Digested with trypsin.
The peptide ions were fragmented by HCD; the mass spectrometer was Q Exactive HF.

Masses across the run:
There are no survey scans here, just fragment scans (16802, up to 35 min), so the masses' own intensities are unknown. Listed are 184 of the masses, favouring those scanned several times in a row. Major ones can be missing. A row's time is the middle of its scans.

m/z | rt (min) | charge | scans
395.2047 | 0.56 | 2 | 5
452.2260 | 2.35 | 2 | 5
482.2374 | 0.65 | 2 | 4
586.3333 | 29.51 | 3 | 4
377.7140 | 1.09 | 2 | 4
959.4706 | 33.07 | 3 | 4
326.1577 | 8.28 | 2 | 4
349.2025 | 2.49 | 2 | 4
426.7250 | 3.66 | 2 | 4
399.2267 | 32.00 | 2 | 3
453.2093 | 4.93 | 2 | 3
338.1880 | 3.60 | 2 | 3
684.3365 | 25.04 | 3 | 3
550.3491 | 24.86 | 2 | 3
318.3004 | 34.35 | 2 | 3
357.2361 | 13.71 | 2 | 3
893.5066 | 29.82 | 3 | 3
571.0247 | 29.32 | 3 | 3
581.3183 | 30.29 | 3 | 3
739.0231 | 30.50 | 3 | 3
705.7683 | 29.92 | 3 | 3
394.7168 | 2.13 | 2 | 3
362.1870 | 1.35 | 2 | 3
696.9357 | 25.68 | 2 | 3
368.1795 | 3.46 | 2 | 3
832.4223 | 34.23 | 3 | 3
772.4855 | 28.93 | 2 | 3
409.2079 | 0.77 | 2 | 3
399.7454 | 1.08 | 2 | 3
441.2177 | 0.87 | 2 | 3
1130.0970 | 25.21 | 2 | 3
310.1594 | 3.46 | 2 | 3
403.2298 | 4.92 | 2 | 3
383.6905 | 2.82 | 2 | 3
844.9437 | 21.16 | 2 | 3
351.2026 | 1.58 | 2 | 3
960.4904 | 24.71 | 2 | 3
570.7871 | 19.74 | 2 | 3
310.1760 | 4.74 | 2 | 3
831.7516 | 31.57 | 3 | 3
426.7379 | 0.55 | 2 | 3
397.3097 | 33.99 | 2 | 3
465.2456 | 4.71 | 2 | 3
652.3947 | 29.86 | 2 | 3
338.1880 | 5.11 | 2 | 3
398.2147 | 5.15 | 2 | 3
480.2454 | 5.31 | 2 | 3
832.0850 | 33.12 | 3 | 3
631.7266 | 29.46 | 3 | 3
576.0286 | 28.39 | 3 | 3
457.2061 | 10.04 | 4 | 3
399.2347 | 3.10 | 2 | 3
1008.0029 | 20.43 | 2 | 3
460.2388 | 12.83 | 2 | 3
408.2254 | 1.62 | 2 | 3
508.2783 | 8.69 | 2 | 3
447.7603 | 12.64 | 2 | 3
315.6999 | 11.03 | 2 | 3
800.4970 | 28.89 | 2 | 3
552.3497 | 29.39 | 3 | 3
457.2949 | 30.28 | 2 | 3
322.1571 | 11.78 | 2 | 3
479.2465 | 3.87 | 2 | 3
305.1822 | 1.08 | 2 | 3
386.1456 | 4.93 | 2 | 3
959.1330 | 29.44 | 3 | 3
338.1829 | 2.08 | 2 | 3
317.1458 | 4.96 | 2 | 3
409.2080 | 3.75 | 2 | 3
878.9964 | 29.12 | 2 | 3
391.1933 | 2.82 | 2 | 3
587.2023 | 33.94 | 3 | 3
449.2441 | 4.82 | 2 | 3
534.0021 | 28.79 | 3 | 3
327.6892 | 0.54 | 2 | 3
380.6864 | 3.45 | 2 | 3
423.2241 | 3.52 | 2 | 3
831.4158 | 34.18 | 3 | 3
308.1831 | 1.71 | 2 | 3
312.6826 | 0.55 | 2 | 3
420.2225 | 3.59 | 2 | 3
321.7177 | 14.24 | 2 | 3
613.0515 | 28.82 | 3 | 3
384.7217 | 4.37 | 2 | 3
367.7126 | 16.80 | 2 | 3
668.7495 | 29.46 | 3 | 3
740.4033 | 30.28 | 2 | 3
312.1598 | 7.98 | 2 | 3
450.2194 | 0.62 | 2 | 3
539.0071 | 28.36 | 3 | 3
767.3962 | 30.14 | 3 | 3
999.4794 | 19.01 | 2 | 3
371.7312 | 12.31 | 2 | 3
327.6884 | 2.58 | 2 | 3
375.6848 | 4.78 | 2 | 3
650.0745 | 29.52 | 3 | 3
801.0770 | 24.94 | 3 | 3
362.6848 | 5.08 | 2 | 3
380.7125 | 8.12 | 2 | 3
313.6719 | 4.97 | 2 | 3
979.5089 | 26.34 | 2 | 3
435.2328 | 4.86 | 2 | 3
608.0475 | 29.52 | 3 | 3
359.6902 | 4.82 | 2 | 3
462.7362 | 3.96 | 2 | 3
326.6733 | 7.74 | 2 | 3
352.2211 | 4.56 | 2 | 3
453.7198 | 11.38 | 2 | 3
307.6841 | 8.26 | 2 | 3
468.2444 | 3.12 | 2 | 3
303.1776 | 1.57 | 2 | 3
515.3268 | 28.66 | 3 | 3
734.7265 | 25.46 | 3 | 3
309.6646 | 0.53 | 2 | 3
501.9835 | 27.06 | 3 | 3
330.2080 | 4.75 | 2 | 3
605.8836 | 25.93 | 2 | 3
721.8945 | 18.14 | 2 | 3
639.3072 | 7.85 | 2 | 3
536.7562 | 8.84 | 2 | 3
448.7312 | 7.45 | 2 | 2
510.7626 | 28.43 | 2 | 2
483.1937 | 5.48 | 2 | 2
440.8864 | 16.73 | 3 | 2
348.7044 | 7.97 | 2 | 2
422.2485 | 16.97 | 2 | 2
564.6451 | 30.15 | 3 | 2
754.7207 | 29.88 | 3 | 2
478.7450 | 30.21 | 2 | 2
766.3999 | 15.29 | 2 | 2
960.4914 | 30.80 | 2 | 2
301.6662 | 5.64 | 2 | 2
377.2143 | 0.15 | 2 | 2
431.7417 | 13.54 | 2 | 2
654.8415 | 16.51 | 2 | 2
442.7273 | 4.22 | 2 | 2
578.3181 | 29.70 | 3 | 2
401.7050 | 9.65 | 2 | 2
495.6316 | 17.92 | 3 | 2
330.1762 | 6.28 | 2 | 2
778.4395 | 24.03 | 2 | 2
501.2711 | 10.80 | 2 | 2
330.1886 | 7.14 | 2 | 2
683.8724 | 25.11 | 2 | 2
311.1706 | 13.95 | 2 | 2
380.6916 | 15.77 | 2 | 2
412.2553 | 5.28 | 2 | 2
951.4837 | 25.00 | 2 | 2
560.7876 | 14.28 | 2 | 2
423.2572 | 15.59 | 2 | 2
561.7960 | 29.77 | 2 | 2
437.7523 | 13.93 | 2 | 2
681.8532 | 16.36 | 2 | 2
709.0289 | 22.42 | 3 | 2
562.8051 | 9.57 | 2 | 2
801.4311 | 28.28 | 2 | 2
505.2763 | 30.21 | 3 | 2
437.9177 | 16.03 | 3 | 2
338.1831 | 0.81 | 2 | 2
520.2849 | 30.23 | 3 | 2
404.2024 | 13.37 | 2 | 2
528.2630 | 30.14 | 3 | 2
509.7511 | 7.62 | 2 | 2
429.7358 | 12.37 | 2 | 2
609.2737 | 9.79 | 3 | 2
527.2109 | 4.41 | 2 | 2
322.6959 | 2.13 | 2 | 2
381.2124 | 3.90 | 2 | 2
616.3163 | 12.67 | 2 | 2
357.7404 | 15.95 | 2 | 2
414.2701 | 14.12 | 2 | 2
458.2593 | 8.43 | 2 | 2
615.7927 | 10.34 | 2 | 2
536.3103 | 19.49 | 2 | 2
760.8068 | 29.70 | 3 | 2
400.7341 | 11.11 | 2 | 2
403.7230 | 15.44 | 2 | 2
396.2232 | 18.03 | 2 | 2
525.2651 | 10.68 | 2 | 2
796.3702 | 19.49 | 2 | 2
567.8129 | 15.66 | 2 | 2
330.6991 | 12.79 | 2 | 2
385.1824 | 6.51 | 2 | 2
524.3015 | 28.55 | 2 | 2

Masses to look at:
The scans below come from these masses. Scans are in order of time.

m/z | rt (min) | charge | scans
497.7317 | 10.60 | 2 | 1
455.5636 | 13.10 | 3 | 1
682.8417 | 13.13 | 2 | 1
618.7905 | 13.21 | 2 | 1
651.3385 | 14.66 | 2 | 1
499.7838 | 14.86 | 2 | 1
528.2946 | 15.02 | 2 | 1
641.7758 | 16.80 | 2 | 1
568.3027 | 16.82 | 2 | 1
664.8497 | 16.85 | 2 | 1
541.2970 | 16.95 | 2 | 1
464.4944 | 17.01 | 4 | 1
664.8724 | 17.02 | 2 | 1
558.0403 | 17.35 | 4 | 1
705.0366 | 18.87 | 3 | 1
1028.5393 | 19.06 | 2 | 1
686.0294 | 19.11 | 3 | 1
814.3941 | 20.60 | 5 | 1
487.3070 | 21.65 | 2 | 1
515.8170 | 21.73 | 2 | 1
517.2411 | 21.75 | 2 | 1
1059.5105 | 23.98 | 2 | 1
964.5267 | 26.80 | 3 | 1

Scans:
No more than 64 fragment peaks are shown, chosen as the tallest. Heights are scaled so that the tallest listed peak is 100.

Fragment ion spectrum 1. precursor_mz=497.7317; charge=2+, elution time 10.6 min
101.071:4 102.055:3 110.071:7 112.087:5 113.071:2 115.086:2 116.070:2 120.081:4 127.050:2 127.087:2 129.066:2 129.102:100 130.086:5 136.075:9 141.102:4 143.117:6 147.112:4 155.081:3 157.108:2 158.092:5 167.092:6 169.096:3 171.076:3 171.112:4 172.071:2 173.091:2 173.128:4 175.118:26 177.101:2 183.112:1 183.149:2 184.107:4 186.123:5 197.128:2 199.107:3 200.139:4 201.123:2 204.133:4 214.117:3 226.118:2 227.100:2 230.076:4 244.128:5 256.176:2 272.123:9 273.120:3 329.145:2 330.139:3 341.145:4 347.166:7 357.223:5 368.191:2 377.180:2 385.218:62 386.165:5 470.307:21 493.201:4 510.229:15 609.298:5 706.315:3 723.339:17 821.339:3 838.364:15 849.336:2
ID: [Carbamidomethyl]-VDNVYGDR
Assignment confidence: very likely
Annotated peaks: 112.087 imm(R-NH3); 129.102 a1+; 136.075 imm(Y); 157.108 y1-H2O+; 158.092 y1-NH3+; 175.118 y1+; 186.123 internal NV-CO; 214.117 internal NV; 230.076 internal DN; 244.128 a2+; 272.123 b2+; 273.120 y2-NH3+; 329.145 internal DNV; 330.139 y3-NH3+; 347.166 y3+; 377.180 internal NVY; 386.165 b3+; 493.201 y4-NH3+; 510.229 y4+; 609.298 y5+; 706.315 y6-NH3+; 723.339 y6+; 821.339 y7-NH3+; 838.364 y7+

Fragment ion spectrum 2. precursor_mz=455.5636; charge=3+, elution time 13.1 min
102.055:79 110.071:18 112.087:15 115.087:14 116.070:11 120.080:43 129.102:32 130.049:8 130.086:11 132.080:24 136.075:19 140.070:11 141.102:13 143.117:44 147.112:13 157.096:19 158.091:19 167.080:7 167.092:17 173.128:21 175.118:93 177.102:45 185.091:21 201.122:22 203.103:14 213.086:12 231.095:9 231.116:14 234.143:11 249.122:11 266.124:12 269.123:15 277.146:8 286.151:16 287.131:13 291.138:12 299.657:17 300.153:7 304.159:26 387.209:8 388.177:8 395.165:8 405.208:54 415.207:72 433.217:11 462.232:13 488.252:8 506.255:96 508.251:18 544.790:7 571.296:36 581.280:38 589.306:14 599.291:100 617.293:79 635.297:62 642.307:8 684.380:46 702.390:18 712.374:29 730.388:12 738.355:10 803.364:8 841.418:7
ID: EFRPSIETTER
Assignment confidence: near certain
Annotated peaks: 102.055 a1+; 112.087 imm(R-NH3); 120.080 imm(F); 157.096 internal PS-CO; 158.091 y1-NH3+; 167.080 internal PS-H2O; 173.128 internal SI-CO; 175.118 y1+; 185.091 internal PS; 201.122 internal SI; 203.103 internal TT; 213.086 internal ET-H2O; 231.095 internal ET; 249.122 a2+; 286.151 y2-H2O+; 287.131 y2-NH3+; 300.153 b5-H2O++; 304.159 y2+; 388.177 y3-NH3+; 405.208 y3+; 415.207 b3-H2O+; 433.217 b3+; 506.255 y4+; 544.790 y9++; 599.291 b5-H2O+; 635.297 y5+; 702.390 a6+; 712.374 b6-H2O+; 730.388 b6+; 841.418 b7-H2O+

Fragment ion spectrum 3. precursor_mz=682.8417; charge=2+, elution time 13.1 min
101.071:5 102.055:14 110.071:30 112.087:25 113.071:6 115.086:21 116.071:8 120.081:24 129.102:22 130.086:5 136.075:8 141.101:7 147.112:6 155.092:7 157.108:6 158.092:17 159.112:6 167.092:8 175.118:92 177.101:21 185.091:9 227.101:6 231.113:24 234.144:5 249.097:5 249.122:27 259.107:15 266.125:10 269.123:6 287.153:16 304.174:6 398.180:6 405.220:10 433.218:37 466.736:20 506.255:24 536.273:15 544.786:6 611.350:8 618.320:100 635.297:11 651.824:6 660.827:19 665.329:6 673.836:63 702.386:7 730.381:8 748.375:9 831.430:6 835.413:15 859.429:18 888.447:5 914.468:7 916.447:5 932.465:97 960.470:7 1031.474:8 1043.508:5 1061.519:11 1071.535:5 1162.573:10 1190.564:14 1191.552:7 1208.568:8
The same neutral mass as scan 2, at another charge and at about the same time. The peaks in common include scan 2's b3+, b6+, y1+, y4+, y5+ and y9++.
ID: EFRPSIETTER
Assignment confidence: near certain
Annotated peaks: 102.055 a1+; 112.087 imm(R-NH3); 120.081 imm(F); 157.108 y1-H2O+; 158.092 y1-NH3+; 175.118 y1+; 185.091 internal PS; 249.122 a2+; 259.107 b2-H2O+; 304.174 internal FR; 405.220 a3+; 433.218 b3+; 466.736 y8++; 506.255 y4+; 536.273 y9-NH3++; 544.786 y9++; 618.320 y10++; 635.297 y5+; 673.836 precursor-H2O++; 702.386 a6+; 730.381 b6+; 748.375 y6+; 831.430 a7+; 835.413 y7+; 859.429 b7+; 932.465 y8+; 960.470 b8+; 1043.508 b9-H2O+; 1061.519 b9+; 1071.535 y9-NH3+; 1162.573 a10+; 1190.564 b10+

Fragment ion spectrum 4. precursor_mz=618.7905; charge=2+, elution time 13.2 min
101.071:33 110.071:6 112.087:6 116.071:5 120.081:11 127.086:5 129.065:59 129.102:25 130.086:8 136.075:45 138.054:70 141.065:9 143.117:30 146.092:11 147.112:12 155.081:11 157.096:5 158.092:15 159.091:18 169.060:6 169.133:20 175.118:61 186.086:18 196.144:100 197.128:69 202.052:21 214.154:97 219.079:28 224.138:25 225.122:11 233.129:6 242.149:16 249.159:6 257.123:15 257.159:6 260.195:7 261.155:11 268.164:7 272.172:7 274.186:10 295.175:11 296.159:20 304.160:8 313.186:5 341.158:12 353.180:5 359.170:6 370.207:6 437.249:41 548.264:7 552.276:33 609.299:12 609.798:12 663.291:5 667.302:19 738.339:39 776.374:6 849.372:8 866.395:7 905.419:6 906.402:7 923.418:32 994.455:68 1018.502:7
ID: AM[Oxidation]IELDGTENK
Assignment confidence: very likely
Annotated peaks: 129.102 y1-H2O+; 130.086 y1-NH3+; 147.112 y1+; 155.081 b2-CH4SO+; 219.079 b2+; 261.155 y2+; 268.164 b3-CH4SO+; 548.264 y5+; 663.291 y6+; 776.374 y7+; 905.419 y8+; 1018.502 y9+

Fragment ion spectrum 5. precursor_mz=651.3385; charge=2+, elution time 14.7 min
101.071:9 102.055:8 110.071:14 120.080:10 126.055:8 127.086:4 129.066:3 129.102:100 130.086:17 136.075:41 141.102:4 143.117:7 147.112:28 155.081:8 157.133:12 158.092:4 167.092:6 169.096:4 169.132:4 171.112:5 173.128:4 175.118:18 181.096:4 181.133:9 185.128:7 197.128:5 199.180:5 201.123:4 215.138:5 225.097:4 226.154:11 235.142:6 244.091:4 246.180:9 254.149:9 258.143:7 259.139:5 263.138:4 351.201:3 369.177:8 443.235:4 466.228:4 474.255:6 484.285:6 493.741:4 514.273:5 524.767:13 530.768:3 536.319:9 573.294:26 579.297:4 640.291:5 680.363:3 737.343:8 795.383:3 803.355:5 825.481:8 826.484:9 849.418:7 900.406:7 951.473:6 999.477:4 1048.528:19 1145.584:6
ID: [Carbamidomethyl]-VPPGVDEAAYVK
Assignment confidence: very likely
Annotated peaks: 102.055 imm(E); 127.086 internal PG-CO; 129.102 a1+; 130.086 y1-NH3+; 136.075 imm(Y); 147.112 y1+; 155.081 internal PG; 226.154 a2+; 235.142 internal YV-CO; 246.180 y2+; 254.149 b2+; 263.138 internal YV; 351.201 b3+; 369.177 internal PGVD; 466.228 internal PPGVD; 524.767 y10++; 573.294 y11++; 680.363 y6+; 795.383 y7+; 951.473 y9+; 1048.528 y10+; 1145.584 y11+

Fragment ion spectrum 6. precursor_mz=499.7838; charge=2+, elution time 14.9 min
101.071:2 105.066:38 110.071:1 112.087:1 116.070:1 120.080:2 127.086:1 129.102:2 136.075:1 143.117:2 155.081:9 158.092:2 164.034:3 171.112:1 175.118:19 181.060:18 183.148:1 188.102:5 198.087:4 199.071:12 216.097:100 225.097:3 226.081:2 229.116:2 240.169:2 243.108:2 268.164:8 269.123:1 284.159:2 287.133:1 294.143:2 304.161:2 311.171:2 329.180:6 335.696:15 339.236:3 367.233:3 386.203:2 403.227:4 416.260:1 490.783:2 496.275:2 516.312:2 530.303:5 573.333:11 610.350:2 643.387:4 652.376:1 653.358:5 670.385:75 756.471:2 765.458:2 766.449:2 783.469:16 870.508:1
ID: SQLPGIVER
Assignment confidence: near certain
Annotated peaks: 101.071 imm(Q); 112.087 imm(R-NH3); 127.086 internal PG-CO; 143.117 internal GI-CO; 155.081 internal PG; 158.092 y1-NH3+; 171.112 internal GI; 175.118 y1+; 188.102 a2+; 198.087 b2-H2O+; 199.071 b2-NH3+; 216.097 b2+; 229.116 internal VE; 268.164 internal LPG; 287.133 y2-NH3+; 304.161 y2+; 311.171 b3-H2O+; 329.180 b3+; 335.696 y6++; 367.233 internal PGIV; 386.203 y3-NH3+; 403.227 y3+; 496.275 internal PGIVE; 516.312 y4+; 573.333 y5+; 652.376 y6-H2O+; 653.358 y6-NH3+; 670.385 y6+; 765.458 y7-H2O+; 766.449 y7-NH3+; 783.469 y7+

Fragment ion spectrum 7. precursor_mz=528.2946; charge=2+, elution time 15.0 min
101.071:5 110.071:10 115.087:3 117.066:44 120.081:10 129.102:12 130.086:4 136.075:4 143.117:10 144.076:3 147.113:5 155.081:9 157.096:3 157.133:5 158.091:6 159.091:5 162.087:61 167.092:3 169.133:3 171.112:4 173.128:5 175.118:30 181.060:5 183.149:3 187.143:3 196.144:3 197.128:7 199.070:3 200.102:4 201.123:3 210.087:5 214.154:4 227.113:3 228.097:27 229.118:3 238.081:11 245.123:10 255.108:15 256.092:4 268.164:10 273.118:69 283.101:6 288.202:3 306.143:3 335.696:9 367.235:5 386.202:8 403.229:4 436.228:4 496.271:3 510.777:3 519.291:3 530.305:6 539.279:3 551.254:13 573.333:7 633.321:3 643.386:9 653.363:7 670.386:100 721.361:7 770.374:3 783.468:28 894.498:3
Compared with scan 6, this peptide measures about 57.02 Da heavier. Shared peaks include that scan's y1+, y3+, y5+, y6+, y6++ and y7+. Shifted by that mass: scan 6's b2+ to 273.118, b3+ to 386.202.
ID: [Carbamidomethyl]-SQLPGIVER
Assignment confidence: likely
Annotated peaks: 101.071 imm(Q); 117.066 a1+; 143.117 internal GI-CO; 155.081 internal PG; 158.091 y1-NH3+; 171.112 internal GI; 175.118 y1+; 201.123 internal VE-CO; 229.118 internal VE; 245.123 a2+; 255.108 b2-H2O+; 256.092 b2-NH3+; 268.164 internal LPG; 273.118 b2+; 335.696 y6++; 367.235 internal PGIV; 386.202 b3+; 403.229 y3+; 496.271 internal PGIVE; 519.291 precursor-H2O++; 573.333 y5+; 653.363 b6+; 670.386 y6+; 783.468 y7+; 894.498 y8-NH3+

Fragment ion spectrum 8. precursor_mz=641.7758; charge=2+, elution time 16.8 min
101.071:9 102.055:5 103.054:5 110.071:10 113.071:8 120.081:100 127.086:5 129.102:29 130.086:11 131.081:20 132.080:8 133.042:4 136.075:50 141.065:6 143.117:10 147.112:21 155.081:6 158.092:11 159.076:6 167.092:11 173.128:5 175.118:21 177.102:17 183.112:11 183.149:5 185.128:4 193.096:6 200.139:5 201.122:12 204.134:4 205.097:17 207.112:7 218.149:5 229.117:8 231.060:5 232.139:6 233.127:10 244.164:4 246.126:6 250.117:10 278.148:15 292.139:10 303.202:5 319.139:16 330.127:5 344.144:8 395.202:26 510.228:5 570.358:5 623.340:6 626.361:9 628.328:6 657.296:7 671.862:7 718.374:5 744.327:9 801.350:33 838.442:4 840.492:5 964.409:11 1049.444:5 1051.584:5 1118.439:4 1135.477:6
ID: FGNYGSFDYGR
Assignment confidence: near certain
Annotated peaks: 120.081 imm(F); 136.075 imm(Y); 158.092 y1-NH3+; 175.118 y1+; 177.102 a2+; 205.097 b2+; 232.139 y2+; 319.139 b3+; 395.202 y3+; 510.228 y4+; 657.296 y5+; 744.327 y6+; 801.350 y7+; 964.409 y8+; 1118.439 y10-NH3+; 1135.477 y10+

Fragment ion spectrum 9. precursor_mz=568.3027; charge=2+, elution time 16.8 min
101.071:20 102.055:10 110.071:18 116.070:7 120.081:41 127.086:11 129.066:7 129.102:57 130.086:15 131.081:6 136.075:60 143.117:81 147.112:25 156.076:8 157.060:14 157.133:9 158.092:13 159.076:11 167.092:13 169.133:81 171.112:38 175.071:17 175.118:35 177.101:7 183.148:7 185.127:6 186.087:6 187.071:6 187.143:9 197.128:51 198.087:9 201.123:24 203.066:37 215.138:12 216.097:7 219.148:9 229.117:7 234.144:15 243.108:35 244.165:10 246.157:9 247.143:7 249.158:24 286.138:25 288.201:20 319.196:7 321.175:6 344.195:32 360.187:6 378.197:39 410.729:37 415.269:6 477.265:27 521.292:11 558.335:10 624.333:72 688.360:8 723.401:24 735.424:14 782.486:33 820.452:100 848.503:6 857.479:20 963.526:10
ID: SDIPVFVGSSK
Assignment confidence: near certain
Annotated peaks: 120.081 imm(F); 129.102 y1-H2O+; 130.086 y1-NH3+; 147.112 y1+; 175.071 a2+; 203.066 b2+; 234.144 y2+; 321.175 y3+; 344.195 internal PVF; 360.187 y4-H2O+; 378.197 y4+; 410.729 y8++; 477.265 y5+; 624.333 y6+; 723.401 y7+; 820.452 y8+
Probable second peptide in the scan: GLDITITTTAK (2+, m/z 567.32): 171.112 b2+; 286.138 b3+; 319.196 y3+; 521.292 y5+; 735.424 y7+; 848.503 y8+; 963.526 y9+

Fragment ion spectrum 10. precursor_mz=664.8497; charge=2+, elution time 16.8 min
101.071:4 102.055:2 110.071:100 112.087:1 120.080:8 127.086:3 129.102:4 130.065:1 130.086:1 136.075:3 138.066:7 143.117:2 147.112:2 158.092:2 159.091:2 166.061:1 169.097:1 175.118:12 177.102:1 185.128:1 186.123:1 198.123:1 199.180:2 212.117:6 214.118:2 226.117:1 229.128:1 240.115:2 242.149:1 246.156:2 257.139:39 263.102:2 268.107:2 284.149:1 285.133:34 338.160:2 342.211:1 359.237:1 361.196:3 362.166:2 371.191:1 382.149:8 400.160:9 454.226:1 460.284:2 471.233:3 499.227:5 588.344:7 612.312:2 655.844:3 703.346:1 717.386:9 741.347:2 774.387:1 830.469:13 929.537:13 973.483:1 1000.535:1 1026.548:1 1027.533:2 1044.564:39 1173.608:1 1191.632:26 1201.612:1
ID: HFDVIEQTLAR
Assignment confidence: near certain
Annotated peaks: 101.071 imm(Q); 102.055 imm(E); 110.071 imm(H); 112.087 imm(R-NH3); 120.080 imm(F); 158.092 y1-NH3+; 175.118 y1+; 185.128 internal LA; 229.128 y2-NH3+; 246.156 y2+; 257.139 a2+; 263.102 internal FD; 285.133 b2+; 342.211 y3-NH3+; 359.237 y3+; 362.166 internal FDV; 371.191 internal IEQ; 382.149 b3-H2O+; 400.160 b3+; 460.284 y4+; 471.233 a4+; 499.227 b4+; 588.344 y5+; 612.312 b5+; 655.844 precursor-H2O++; 717.386 y6+; 741.347 b6+; 830.469 y7+; 929.537 y8+; 1026.548 y9-H2O+; 1027.533 y9-NH3+; 1044.564 y9+; 1191.632 y10+

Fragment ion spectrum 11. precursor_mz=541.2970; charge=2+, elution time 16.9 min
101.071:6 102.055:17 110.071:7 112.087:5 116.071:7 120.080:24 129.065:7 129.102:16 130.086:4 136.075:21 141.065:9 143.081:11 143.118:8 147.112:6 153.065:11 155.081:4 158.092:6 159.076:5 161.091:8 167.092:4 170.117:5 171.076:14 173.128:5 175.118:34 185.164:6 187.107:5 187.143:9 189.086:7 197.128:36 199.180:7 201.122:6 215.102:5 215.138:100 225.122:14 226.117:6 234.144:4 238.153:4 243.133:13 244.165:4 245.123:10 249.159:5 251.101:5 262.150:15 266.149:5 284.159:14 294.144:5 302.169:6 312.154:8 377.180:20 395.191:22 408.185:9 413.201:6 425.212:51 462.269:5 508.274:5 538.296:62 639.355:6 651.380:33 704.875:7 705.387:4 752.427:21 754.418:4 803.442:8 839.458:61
ID: ELSTLIYSR
Assignment confidence: near certain
Annotated peaks: 102.055 a1+; 112.087 imm(R-NH3); 136.075 imm(Y); 158.092 y1-NH3+; 161.091 internal ST-CO; 171.076 internal ST-H2O; 173.128 internal LS-CO; 175.118 y1+; 189.086 internal ST; 201.122 internal LS; 215.138 a2+; 225.122 b2-H2O+; 243.133 b2+; 245.123 y2-NH3+; 251.101 internal YS; 262.150 y2+; 302.169 a3+; 312.154 b3-H2O+; 408.185 y3-NH3+; 413.201 b4-H2O+; 425.212 y3+; 538.296 y4+; 651.380 y5+; 752.427 y6+; 839.458 y7+

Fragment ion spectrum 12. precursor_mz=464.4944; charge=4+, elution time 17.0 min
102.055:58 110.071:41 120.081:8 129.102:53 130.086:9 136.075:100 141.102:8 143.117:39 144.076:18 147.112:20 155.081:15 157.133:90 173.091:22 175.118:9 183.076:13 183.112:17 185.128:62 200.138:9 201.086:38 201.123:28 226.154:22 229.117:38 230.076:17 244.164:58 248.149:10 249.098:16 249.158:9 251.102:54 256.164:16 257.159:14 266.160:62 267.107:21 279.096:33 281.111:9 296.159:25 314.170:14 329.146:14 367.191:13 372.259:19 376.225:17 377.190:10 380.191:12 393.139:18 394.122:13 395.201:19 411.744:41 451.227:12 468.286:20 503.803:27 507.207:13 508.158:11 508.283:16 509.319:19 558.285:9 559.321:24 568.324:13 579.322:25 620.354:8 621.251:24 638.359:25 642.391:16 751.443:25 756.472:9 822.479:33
ID: no peptide assigned

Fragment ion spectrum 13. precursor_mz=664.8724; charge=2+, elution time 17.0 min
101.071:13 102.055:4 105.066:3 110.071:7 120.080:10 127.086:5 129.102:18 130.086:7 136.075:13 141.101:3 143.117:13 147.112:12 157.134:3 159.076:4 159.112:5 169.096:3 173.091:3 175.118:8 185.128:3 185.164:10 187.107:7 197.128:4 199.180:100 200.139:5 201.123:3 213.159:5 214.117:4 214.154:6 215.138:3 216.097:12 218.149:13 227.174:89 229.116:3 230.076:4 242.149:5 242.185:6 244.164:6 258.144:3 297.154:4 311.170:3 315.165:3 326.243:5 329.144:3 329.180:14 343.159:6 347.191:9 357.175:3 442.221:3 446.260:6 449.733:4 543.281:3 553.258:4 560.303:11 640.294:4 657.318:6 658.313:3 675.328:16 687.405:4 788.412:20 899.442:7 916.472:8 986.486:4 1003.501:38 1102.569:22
ID: LLVSQLDNVEAK
Assignment confidence: near certain
Annotated peaks: 101.071 imm(Q); 102.055 imm(E); 129.102 y1-H2O+; 130.086 y1-NH3+; 147.112 y1+; 159.112 internal VS-CO; 169.096 internal VS-H2O; 185.164 internal LV-CO; 187.107 internal VS; 199.180 a2+; 200.139 y2-H2O+; 201.123 y2-NH3+; 213.159 internal LV; 214.117 internal NV; 214.154 internal QL-CO; 216.097 internal SQ; 218.149 y2+; 227.174 b2+; 229.116 internal LD; 230.076 internal DN; 242.149 internal QL; 297.154 internal VSQ-H2O; 315.165 internal VSQ; 326.243 b3+; 329.144 internal DNV; 329.180 y3-H2O+; 343.159 internal LDN; 347.191 y3+; 357.175 internal QLD; 446.260 y4+; 449.733 y8-H2O++; 543.281 y5-NH3+; 560.303 y5+; 657.318 y6-H2O+; 675.328 y6+; 788.412 y7+; 899.442 y8-NH3+; 916.472 y8+; 1003.501 y9+; 1102.569 y10+

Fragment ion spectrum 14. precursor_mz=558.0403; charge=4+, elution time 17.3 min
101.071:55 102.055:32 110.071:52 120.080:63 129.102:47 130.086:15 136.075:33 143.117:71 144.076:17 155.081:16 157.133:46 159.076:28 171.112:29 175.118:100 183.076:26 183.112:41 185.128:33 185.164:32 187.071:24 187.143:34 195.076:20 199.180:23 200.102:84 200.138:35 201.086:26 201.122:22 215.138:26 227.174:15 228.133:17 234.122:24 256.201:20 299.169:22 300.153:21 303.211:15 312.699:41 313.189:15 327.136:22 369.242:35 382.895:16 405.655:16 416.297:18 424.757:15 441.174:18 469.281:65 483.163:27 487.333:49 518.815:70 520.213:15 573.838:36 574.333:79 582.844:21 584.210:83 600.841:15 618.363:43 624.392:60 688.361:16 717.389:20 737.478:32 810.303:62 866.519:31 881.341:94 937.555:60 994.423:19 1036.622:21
ID: no peptide assigned

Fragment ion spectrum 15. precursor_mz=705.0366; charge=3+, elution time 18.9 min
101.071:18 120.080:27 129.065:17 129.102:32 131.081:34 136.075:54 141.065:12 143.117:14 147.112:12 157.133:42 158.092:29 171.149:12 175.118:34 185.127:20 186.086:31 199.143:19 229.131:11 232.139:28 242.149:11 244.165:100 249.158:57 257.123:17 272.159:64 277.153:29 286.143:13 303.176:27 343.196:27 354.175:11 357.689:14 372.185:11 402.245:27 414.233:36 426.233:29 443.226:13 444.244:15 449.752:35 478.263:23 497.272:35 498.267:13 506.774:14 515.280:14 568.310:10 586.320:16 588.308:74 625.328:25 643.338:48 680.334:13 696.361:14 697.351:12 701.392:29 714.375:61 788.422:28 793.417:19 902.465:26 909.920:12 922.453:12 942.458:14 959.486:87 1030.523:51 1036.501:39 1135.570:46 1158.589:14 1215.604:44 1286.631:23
ID: [Carbamidomethyl]-TLATAAGAIAGGAAGNSIGEVAGR
Assignment confidence: toss-up
Annotated peaks: 101.071 internal AG-CO; 129.065 internal AG; 131.081 a1+; 157.133 internal LA-CO; 158.092 y1-NH3+; 175.118 y1+; 185.127 internal LA; 186.086 internal AGG; 232.139 y2+; 242.149 internal GAI; 244.165 a2+; 257.123 internal AGGA; 272.159 b2+; 286.143 y6-NH3++; 303.176 y3+; 343.196 b3+; 372.185 internal GNSI; 402.245 y4+; 426.233 b4-H2O+; 443.226 y9-NH3++; 444.244 b4+; 497.272 b5-H2O+; 515.280 b5+; 568.310 b6-H2O+; 586.320 b6+; 588.308 y6+; 625.328 b7-H2O+; 643.338 b7+; 696.361 b8-H2O+; 701.392 y7+; 714.375 b8+; 788.422 y8+; 902.465 y9+; 942.458 y10-NH3+; 959.486 y10+; 1030.523 y11+; 1158.589 y13+; 1215.604 y14+; 1286.631 y15+

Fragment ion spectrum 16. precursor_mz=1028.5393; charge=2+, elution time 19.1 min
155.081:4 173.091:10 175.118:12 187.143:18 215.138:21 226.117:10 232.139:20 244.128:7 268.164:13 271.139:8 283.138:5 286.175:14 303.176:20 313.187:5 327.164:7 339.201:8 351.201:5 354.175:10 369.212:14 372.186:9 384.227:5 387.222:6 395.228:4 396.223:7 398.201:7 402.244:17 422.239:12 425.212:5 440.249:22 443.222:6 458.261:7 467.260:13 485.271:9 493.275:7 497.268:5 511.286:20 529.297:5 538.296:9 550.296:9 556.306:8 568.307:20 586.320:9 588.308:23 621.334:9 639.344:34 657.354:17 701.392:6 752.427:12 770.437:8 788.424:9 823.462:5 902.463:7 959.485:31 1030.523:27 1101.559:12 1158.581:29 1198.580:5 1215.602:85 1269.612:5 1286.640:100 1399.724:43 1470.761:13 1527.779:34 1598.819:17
ID: TLATAAGAIAGGAAGNSIGEVAGR
Assignment confidence: near certain
Annotated peaks: 155.081 internal AT-H2O; 173.091 internal AT; 175.118 y1+; 187.143 a2+; 215.138 b2+; 226.117 internal ATA-H2O; 232.139 y2+; 244.128 internal ATA; 268.164 b3-H2O+; 271.139 internal AAGA; 286.175 b3+; 303.176 y3+; 313.187 internal AGAI; 369.212 b4-H2O+; 372.186 internal GNSI; 387.222 b4+; 402.244 y4+; 440.249 b5-H2O+; 458.261 b5+; 511.286 b6-H2O+; 529.297 b6+; 568.307 b7-H2O+; 586.320 b7+; 588.308 y6+; 639.344 b8-H2O+; 657.354 b8+; 701.392 y7+; 752.427 b9-H2O+; 770.437 b9+; 788.424 y8+; 823.462 b10-H2O+; 902.463 y9+; 959.485 y10+; 1030.523 y11+; 1101.559 y12+; 1158.581 y13+; 1198.580 y14-NH3+; 1215.602 y14+; 1269.612 y15-NH3+; 1286.640 y15+; 1399.724 y16+; 1470.761 y17+; 1527.779 y18+; 1598.819 y19+

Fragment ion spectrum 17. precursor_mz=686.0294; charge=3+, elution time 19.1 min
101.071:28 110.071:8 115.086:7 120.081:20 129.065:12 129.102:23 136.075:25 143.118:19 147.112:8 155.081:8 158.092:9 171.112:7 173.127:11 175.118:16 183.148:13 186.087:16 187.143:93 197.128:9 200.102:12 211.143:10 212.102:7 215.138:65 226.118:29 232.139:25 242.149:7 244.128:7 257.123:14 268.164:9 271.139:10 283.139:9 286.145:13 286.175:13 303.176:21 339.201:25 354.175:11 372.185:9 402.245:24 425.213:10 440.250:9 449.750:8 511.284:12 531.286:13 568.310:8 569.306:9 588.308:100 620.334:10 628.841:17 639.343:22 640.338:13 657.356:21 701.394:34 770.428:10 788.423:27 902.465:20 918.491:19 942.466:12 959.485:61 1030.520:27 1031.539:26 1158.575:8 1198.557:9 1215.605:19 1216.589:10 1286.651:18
Same neutral mass as scan 16, in a different charge state and at about the same time. The peaks in common include scan 16's y7+, y8+, y9+, y10+, y11+, y13+, y14+ and y15+.
ID: TLATAAGAIAGGAAGNSIGEVAGR
Assignment confidence: near certain
Annotated peaks: 101.071 internal AG-CO; 129.065 internal AG; 143.118 internal IG-CO; 158.092 y1-NH3+; 171.112 internal IG; 175.118 y1+; 186.087 internal AGG; 187.143 a2+; 197.128 b2-H2O+; 200.102 internal AAG; 215.138 b2+; 226.118 internal ATA-H2O; 232.139 y2+; 242.149 internal GAI; 244.128 internal ATA; 257.123 internal AGGA; 268.164 b3-H2O+; 271.139 internal AAGA; 286.145 y6-NH3++; 286.175 b3+; 303.176 y3+; 372.185 internal GNSI; 402.245 y4+; 440.250 b5-H2O+; 511.284 b6-H2O+; 531.286 y5+; 568.310 b7-H2O+; 588.308 y6+; 639.343 b8-H2O+; 657.356 b8+; 701.394 y7+; 770.428 b9+; 788.423 y8+; 902.465 y9+; 942.466 y10-NH3+; 959.485 y10+; 1030.520 y11+; 1158.575 y13+; 1215.605 y14+; 1286.651 y15+

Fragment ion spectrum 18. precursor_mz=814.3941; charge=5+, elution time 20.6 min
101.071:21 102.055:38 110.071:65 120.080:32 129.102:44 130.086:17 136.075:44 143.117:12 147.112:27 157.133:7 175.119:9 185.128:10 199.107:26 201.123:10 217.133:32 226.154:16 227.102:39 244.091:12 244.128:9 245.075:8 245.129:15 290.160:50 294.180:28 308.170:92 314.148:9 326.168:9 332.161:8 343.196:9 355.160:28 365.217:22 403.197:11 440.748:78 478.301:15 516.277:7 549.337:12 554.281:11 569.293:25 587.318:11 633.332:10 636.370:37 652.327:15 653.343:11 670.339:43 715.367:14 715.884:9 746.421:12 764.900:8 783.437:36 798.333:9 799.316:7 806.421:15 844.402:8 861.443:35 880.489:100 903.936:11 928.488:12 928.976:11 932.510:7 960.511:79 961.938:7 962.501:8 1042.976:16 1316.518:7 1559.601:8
ID: GIHPDLIDVPKDEVTPEQYDERPADDNEPFSALAFK
Assignment confidence: near certain
Annotated peaks: 101.071 imm(Q); 102.055 imm(E); 110.071 imm(H); 120.080 imm(F); 129.102 y1-H2O+; 130.086 y1-NH3+; 136.075 imm(Y); 143.117 a2+; 147.112 y1+; 157.133 internal AL-CO; 185.128 internal AL; 199.107 internal TP; 201.123 internal VT; 217.133 internal PF-CO; 226.154 internal PK; 227.102 internal PE; 244.091 internal NE; 244.128 internal KD; 245.075 internal DE; 245.129 internal PF; 290.160 b3-H2O+; 294.180 y2+; 308.170 b3+; 314.148 internal PFS-H2O; 326.168 internal PDL; 332.161 internal PFS; 343.196 internal SALA; 355.160 internal PEQ; 365.217 y3+; 403.197 internal PFSA; 440.748 y8++; 478.301 y4+; 516.277 internal PFSAL; 549.337 y5+; 554.281 internal PDLID; 569.293 internal PKDEV; 587.318 internal PFSALA; 633.332 b6+; 636.370 y6+; 653.343 internal PDLIDV; 670.339 internal PKDEVT; 715.367 b13++; 746.421 b7+; 764.900 b14++; 783.437 y7+; 806.421 b15-H2O++; 861.443 b8+; 880.489 y8+; 903.936 y16++; 932.510 a9+; 960.511 b9+; 1042.976 y18++

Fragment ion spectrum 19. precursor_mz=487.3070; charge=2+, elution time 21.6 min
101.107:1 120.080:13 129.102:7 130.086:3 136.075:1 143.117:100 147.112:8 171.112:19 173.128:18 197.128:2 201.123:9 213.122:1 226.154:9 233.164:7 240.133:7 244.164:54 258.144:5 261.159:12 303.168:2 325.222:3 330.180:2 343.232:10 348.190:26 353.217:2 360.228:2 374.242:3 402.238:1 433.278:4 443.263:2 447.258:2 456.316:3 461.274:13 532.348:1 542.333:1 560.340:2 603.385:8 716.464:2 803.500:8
ID: GISLFIVPK
Assignment confidence: toss-up
Not ruled out: GISLFLVPK (toss-up)
Annotated peaks, assuming the first: 101.107 imm(K); 120.080 imm(F); 129.102 y1-H2O+; 130.086 y1-NH3+; 143.117 a2+; 147.112 y1+; 171.112 b2+; 173.128 internal IS-CO; 197.128 internal VP; 201.123 internal IS; 226.154 y2-H2O+; 233.164 internal LF-CO; 240.133 b3-H2O+; 244.164 y2+; 258.144 b3+; 261.159 internal LF; 325.222 y3-H2O+; 330.180 internal SLF-H2O; 343.232 y3+; 348.190 internal SLF; 353.217 b4-H2O+; 360.228 internal FIV; 374.242 internal LFI; 456.316 y4+; 461.274 internal ISLF; 603.385 y5+; 716.464 y6+; 803.500 y7+

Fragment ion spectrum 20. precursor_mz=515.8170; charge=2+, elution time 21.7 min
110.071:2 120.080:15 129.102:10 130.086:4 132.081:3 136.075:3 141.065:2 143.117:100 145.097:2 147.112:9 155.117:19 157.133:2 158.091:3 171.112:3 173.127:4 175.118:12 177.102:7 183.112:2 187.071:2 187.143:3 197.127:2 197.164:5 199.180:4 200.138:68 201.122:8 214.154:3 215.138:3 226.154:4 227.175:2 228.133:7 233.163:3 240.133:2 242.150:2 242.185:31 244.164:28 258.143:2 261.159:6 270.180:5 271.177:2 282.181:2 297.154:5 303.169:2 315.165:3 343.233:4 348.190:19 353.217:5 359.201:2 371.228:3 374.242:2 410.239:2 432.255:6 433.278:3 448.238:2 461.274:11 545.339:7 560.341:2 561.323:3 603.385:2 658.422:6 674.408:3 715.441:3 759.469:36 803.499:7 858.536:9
ID: [Carbamidomethyl]-GISLFIVPK
Assignment confidence: long shot
Not ruled out: [Carbamidomethyl]-GISLFLVPK (long shot)
Annotated peaks, assuming the first: 120.080 imm(F); 129.102 y1-H2O+; 130.086 y1-NH3+; 147.112 y1+; 200.138 a2+; 226.154 y2-H2O+; 228.133 b2+; 244.164 y2+; 297.154 b3-H2O+; 315.165 b3+; 343.233 y3+; 348.190 internal SLF; 374.242 internal LFI; 410.239 b4-H2O+; 461.274 internal ISLF; 603.385 y5+; 803.499 y7+

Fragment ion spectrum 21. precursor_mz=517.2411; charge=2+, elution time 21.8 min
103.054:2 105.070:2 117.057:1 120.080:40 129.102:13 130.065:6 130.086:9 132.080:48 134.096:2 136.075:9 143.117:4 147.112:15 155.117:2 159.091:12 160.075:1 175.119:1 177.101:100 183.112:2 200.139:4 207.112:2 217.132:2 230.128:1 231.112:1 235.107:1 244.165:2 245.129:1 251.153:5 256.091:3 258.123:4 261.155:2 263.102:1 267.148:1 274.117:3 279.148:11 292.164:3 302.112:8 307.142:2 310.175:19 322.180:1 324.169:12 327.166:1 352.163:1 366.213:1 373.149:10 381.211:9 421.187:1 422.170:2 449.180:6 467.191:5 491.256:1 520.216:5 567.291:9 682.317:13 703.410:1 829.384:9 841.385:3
ID: [Carbamidomethyl]-FFDWAYK
Assignment confidence: very likely
Annotated peaks: 120.080 imm(F); 129.102 y1-H2O+; 130.086 y1-NH3+; 136.075 imm(Y); 147.112 y1+; 159.091 imm(W); 177.101 a1+; 207.112 internal AY-CO; 230.128 internal WA-CO; 235.107 internal AY; 258.123 internal WA; 263.102 internal FD; 274.117 internal DW-CO; 292.164 y2-H2O+; 302.112 internal DW; 310.175 y2+; 324.169 a2+; 352.163 b2+; 373.149 internal DWA; 381.211 y3+; 421.187 internal WAY; 449.180 b3-H2O+; 467.191 b3+; 520.216 internal FDWA; 567.291 y4+; 682.317 y5+; 829.384 y6+

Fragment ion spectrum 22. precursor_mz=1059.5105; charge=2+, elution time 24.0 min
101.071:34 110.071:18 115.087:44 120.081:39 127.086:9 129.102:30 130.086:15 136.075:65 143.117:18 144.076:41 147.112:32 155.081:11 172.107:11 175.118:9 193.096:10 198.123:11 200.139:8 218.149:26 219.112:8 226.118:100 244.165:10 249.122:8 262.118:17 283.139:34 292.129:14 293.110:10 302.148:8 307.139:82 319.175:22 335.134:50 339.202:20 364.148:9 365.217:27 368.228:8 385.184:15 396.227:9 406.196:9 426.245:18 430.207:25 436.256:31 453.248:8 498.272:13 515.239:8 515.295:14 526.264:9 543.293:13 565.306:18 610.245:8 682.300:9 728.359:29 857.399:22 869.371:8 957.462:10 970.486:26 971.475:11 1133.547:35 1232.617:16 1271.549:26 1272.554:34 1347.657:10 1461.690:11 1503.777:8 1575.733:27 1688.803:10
ID: FGPQLNNDVYLEYEAFAK
Assignment confidence: near certain
Annotated peaks: 101.071 imm(Q); 120.081 imm(F); 129.102 y1-H2O+; 130.086 y1-NH3+; 136.075 imm(Y); 147.112 y1+; 200.139 y2-H2O+; 218.149 y2+; 283.139 internal GPQ; 302.148 b3+; 339.202 internal PQL; 364.148 internal YEA; 365.217 y3+; 406.196 internal YLE; 430.207 b4+; 436.256 y4+; 515.295 a5+; 526.264 b5-NH3+; 543.293 b5+; 728.359 y6+; 857.399 y7+; 869.371 b8-NH3+; 957.462 y16++; 970.486 y8+; 1133.547 y9+; 1232.617 y10+; 1347.657 y11+; 1461.690 y12+; 1575.733 y13+; 1688.803 y14+

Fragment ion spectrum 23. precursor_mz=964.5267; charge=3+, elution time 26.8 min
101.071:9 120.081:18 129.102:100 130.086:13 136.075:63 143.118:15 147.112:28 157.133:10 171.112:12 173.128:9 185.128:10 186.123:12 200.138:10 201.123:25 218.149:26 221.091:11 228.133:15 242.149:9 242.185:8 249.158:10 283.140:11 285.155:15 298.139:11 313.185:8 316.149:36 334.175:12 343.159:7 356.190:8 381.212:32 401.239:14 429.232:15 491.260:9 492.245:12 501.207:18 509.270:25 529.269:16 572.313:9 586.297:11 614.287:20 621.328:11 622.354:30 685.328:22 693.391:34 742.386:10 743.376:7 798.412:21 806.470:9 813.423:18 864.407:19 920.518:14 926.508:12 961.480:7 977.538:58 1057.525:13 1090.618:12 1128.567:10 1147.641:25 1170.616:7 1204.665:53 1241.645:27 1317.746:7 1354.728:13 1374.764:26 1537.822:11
ID: ISDIKPGQW[Dioxidation]IAIYGLGGLGNLALQYAK
Assignment confidence: likely
Annotated peaks: 101.071 imm(Q); 129.102 y1-H2O+; 130.086 y1-NH3+; 136.075 imm(Y); 143.118 internal GL-CO; 147.112 y1+; 157.133 internal IA-CO; 171.112 internal GL; 173.128 a2+; 185.128 internal IA; 200.138 y2-H2O+; 201.123 b2+; 218.149 y2+; 221.091 internal YG; 228.133 internal NL; 242.149 internal LQ; 242.185 internal IK; 283.140 internal PGQ; 285.155 internal LGN; 298.139 b3-H2O+; 313.185 internal ALQ; 316.149 b3+; 334.175 internal IYG; 356.190 internal GNLA; 381.212 y3+; 401.239 a4+; 429.232 b4+; 491.260 y4-H2O+; 492.245 y4-NH3+; 501.207 internal PGQW[Dioxidation]; 509.270 y4+; 529.269 b9++; 614.287 internal PGQW[Dioxidation]I; 621.328 b11++; 622.354 y5+; 685.328 internal PGQW[Dioxidation]IA; 693.391 y6+; 806.470 y7+; 920.518 y8+; 977.538 y9+; 1057.525 b9+; 1090.618 y10+; 1147.641 y11+; 1170.616 b10+; 1204.665 y12+; 1241.645 b11+; 1317.746 y13+; 1354.728 b12+; 1374.764 y14+; 1537.822 y15+

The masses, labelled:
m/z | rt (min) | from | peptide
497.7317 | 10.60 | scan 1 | [Carbamidomethyl]-VDNVYGDR
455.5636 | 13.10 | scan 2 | EFRPSIETTER
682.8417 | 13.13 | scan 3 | EFRPSIETTER
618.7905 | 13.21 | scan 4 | AM[Oxidation]IELDGTENK
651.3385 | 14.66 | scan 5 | [Carbamidomethyl]-VPPGVDEAAYVK
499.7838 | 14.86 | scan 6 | SQLPGIVER
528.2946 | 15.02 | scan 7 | [Carbamidomethyl]-SQLPGIVER (uncertain)
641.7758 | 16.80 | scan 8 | FGNYGSFDYGR
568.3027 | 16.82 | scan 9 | SDIPVFVGSSK
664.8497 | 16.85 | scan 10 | HFDVIEQTLAR
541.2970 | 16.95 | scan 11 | ELSTLIYSR
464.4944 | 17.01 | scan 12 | unknown
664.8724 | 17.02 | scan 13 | LLVSQLDNVEAK
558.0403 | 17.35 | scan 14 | unknown
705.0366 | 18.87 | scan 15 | [Carbamidomethyl]-TLATAAGAIAGGAAGNSIGEVAGR (uncertain)
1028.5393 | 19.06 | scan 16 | TLATAAGAIAGGAAGNSIGEVAGR
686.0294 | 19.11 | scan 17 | TLATAAGAIAGGAAGNSIGEVAGR
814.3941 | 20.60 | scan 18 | GIHPDLIDVPKDEVTPEQYDERPADDNEPFSALAFK
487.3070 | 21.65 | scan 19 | GISLFIVPK (I or L uncertain)
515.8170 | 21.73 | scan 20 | [Carbamidomethyl]-GISLFIVPK (only a guess)
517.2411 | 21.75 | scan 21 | [Carbamidomethyl]-FFDWAYK
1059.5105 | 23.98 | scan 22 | FGPQLNNDVYLEYEAFAK
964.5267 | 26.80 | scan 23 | ISDIKPGQW[Dioxidation]IAIYGLGGLGNLALQYAK (uncertain)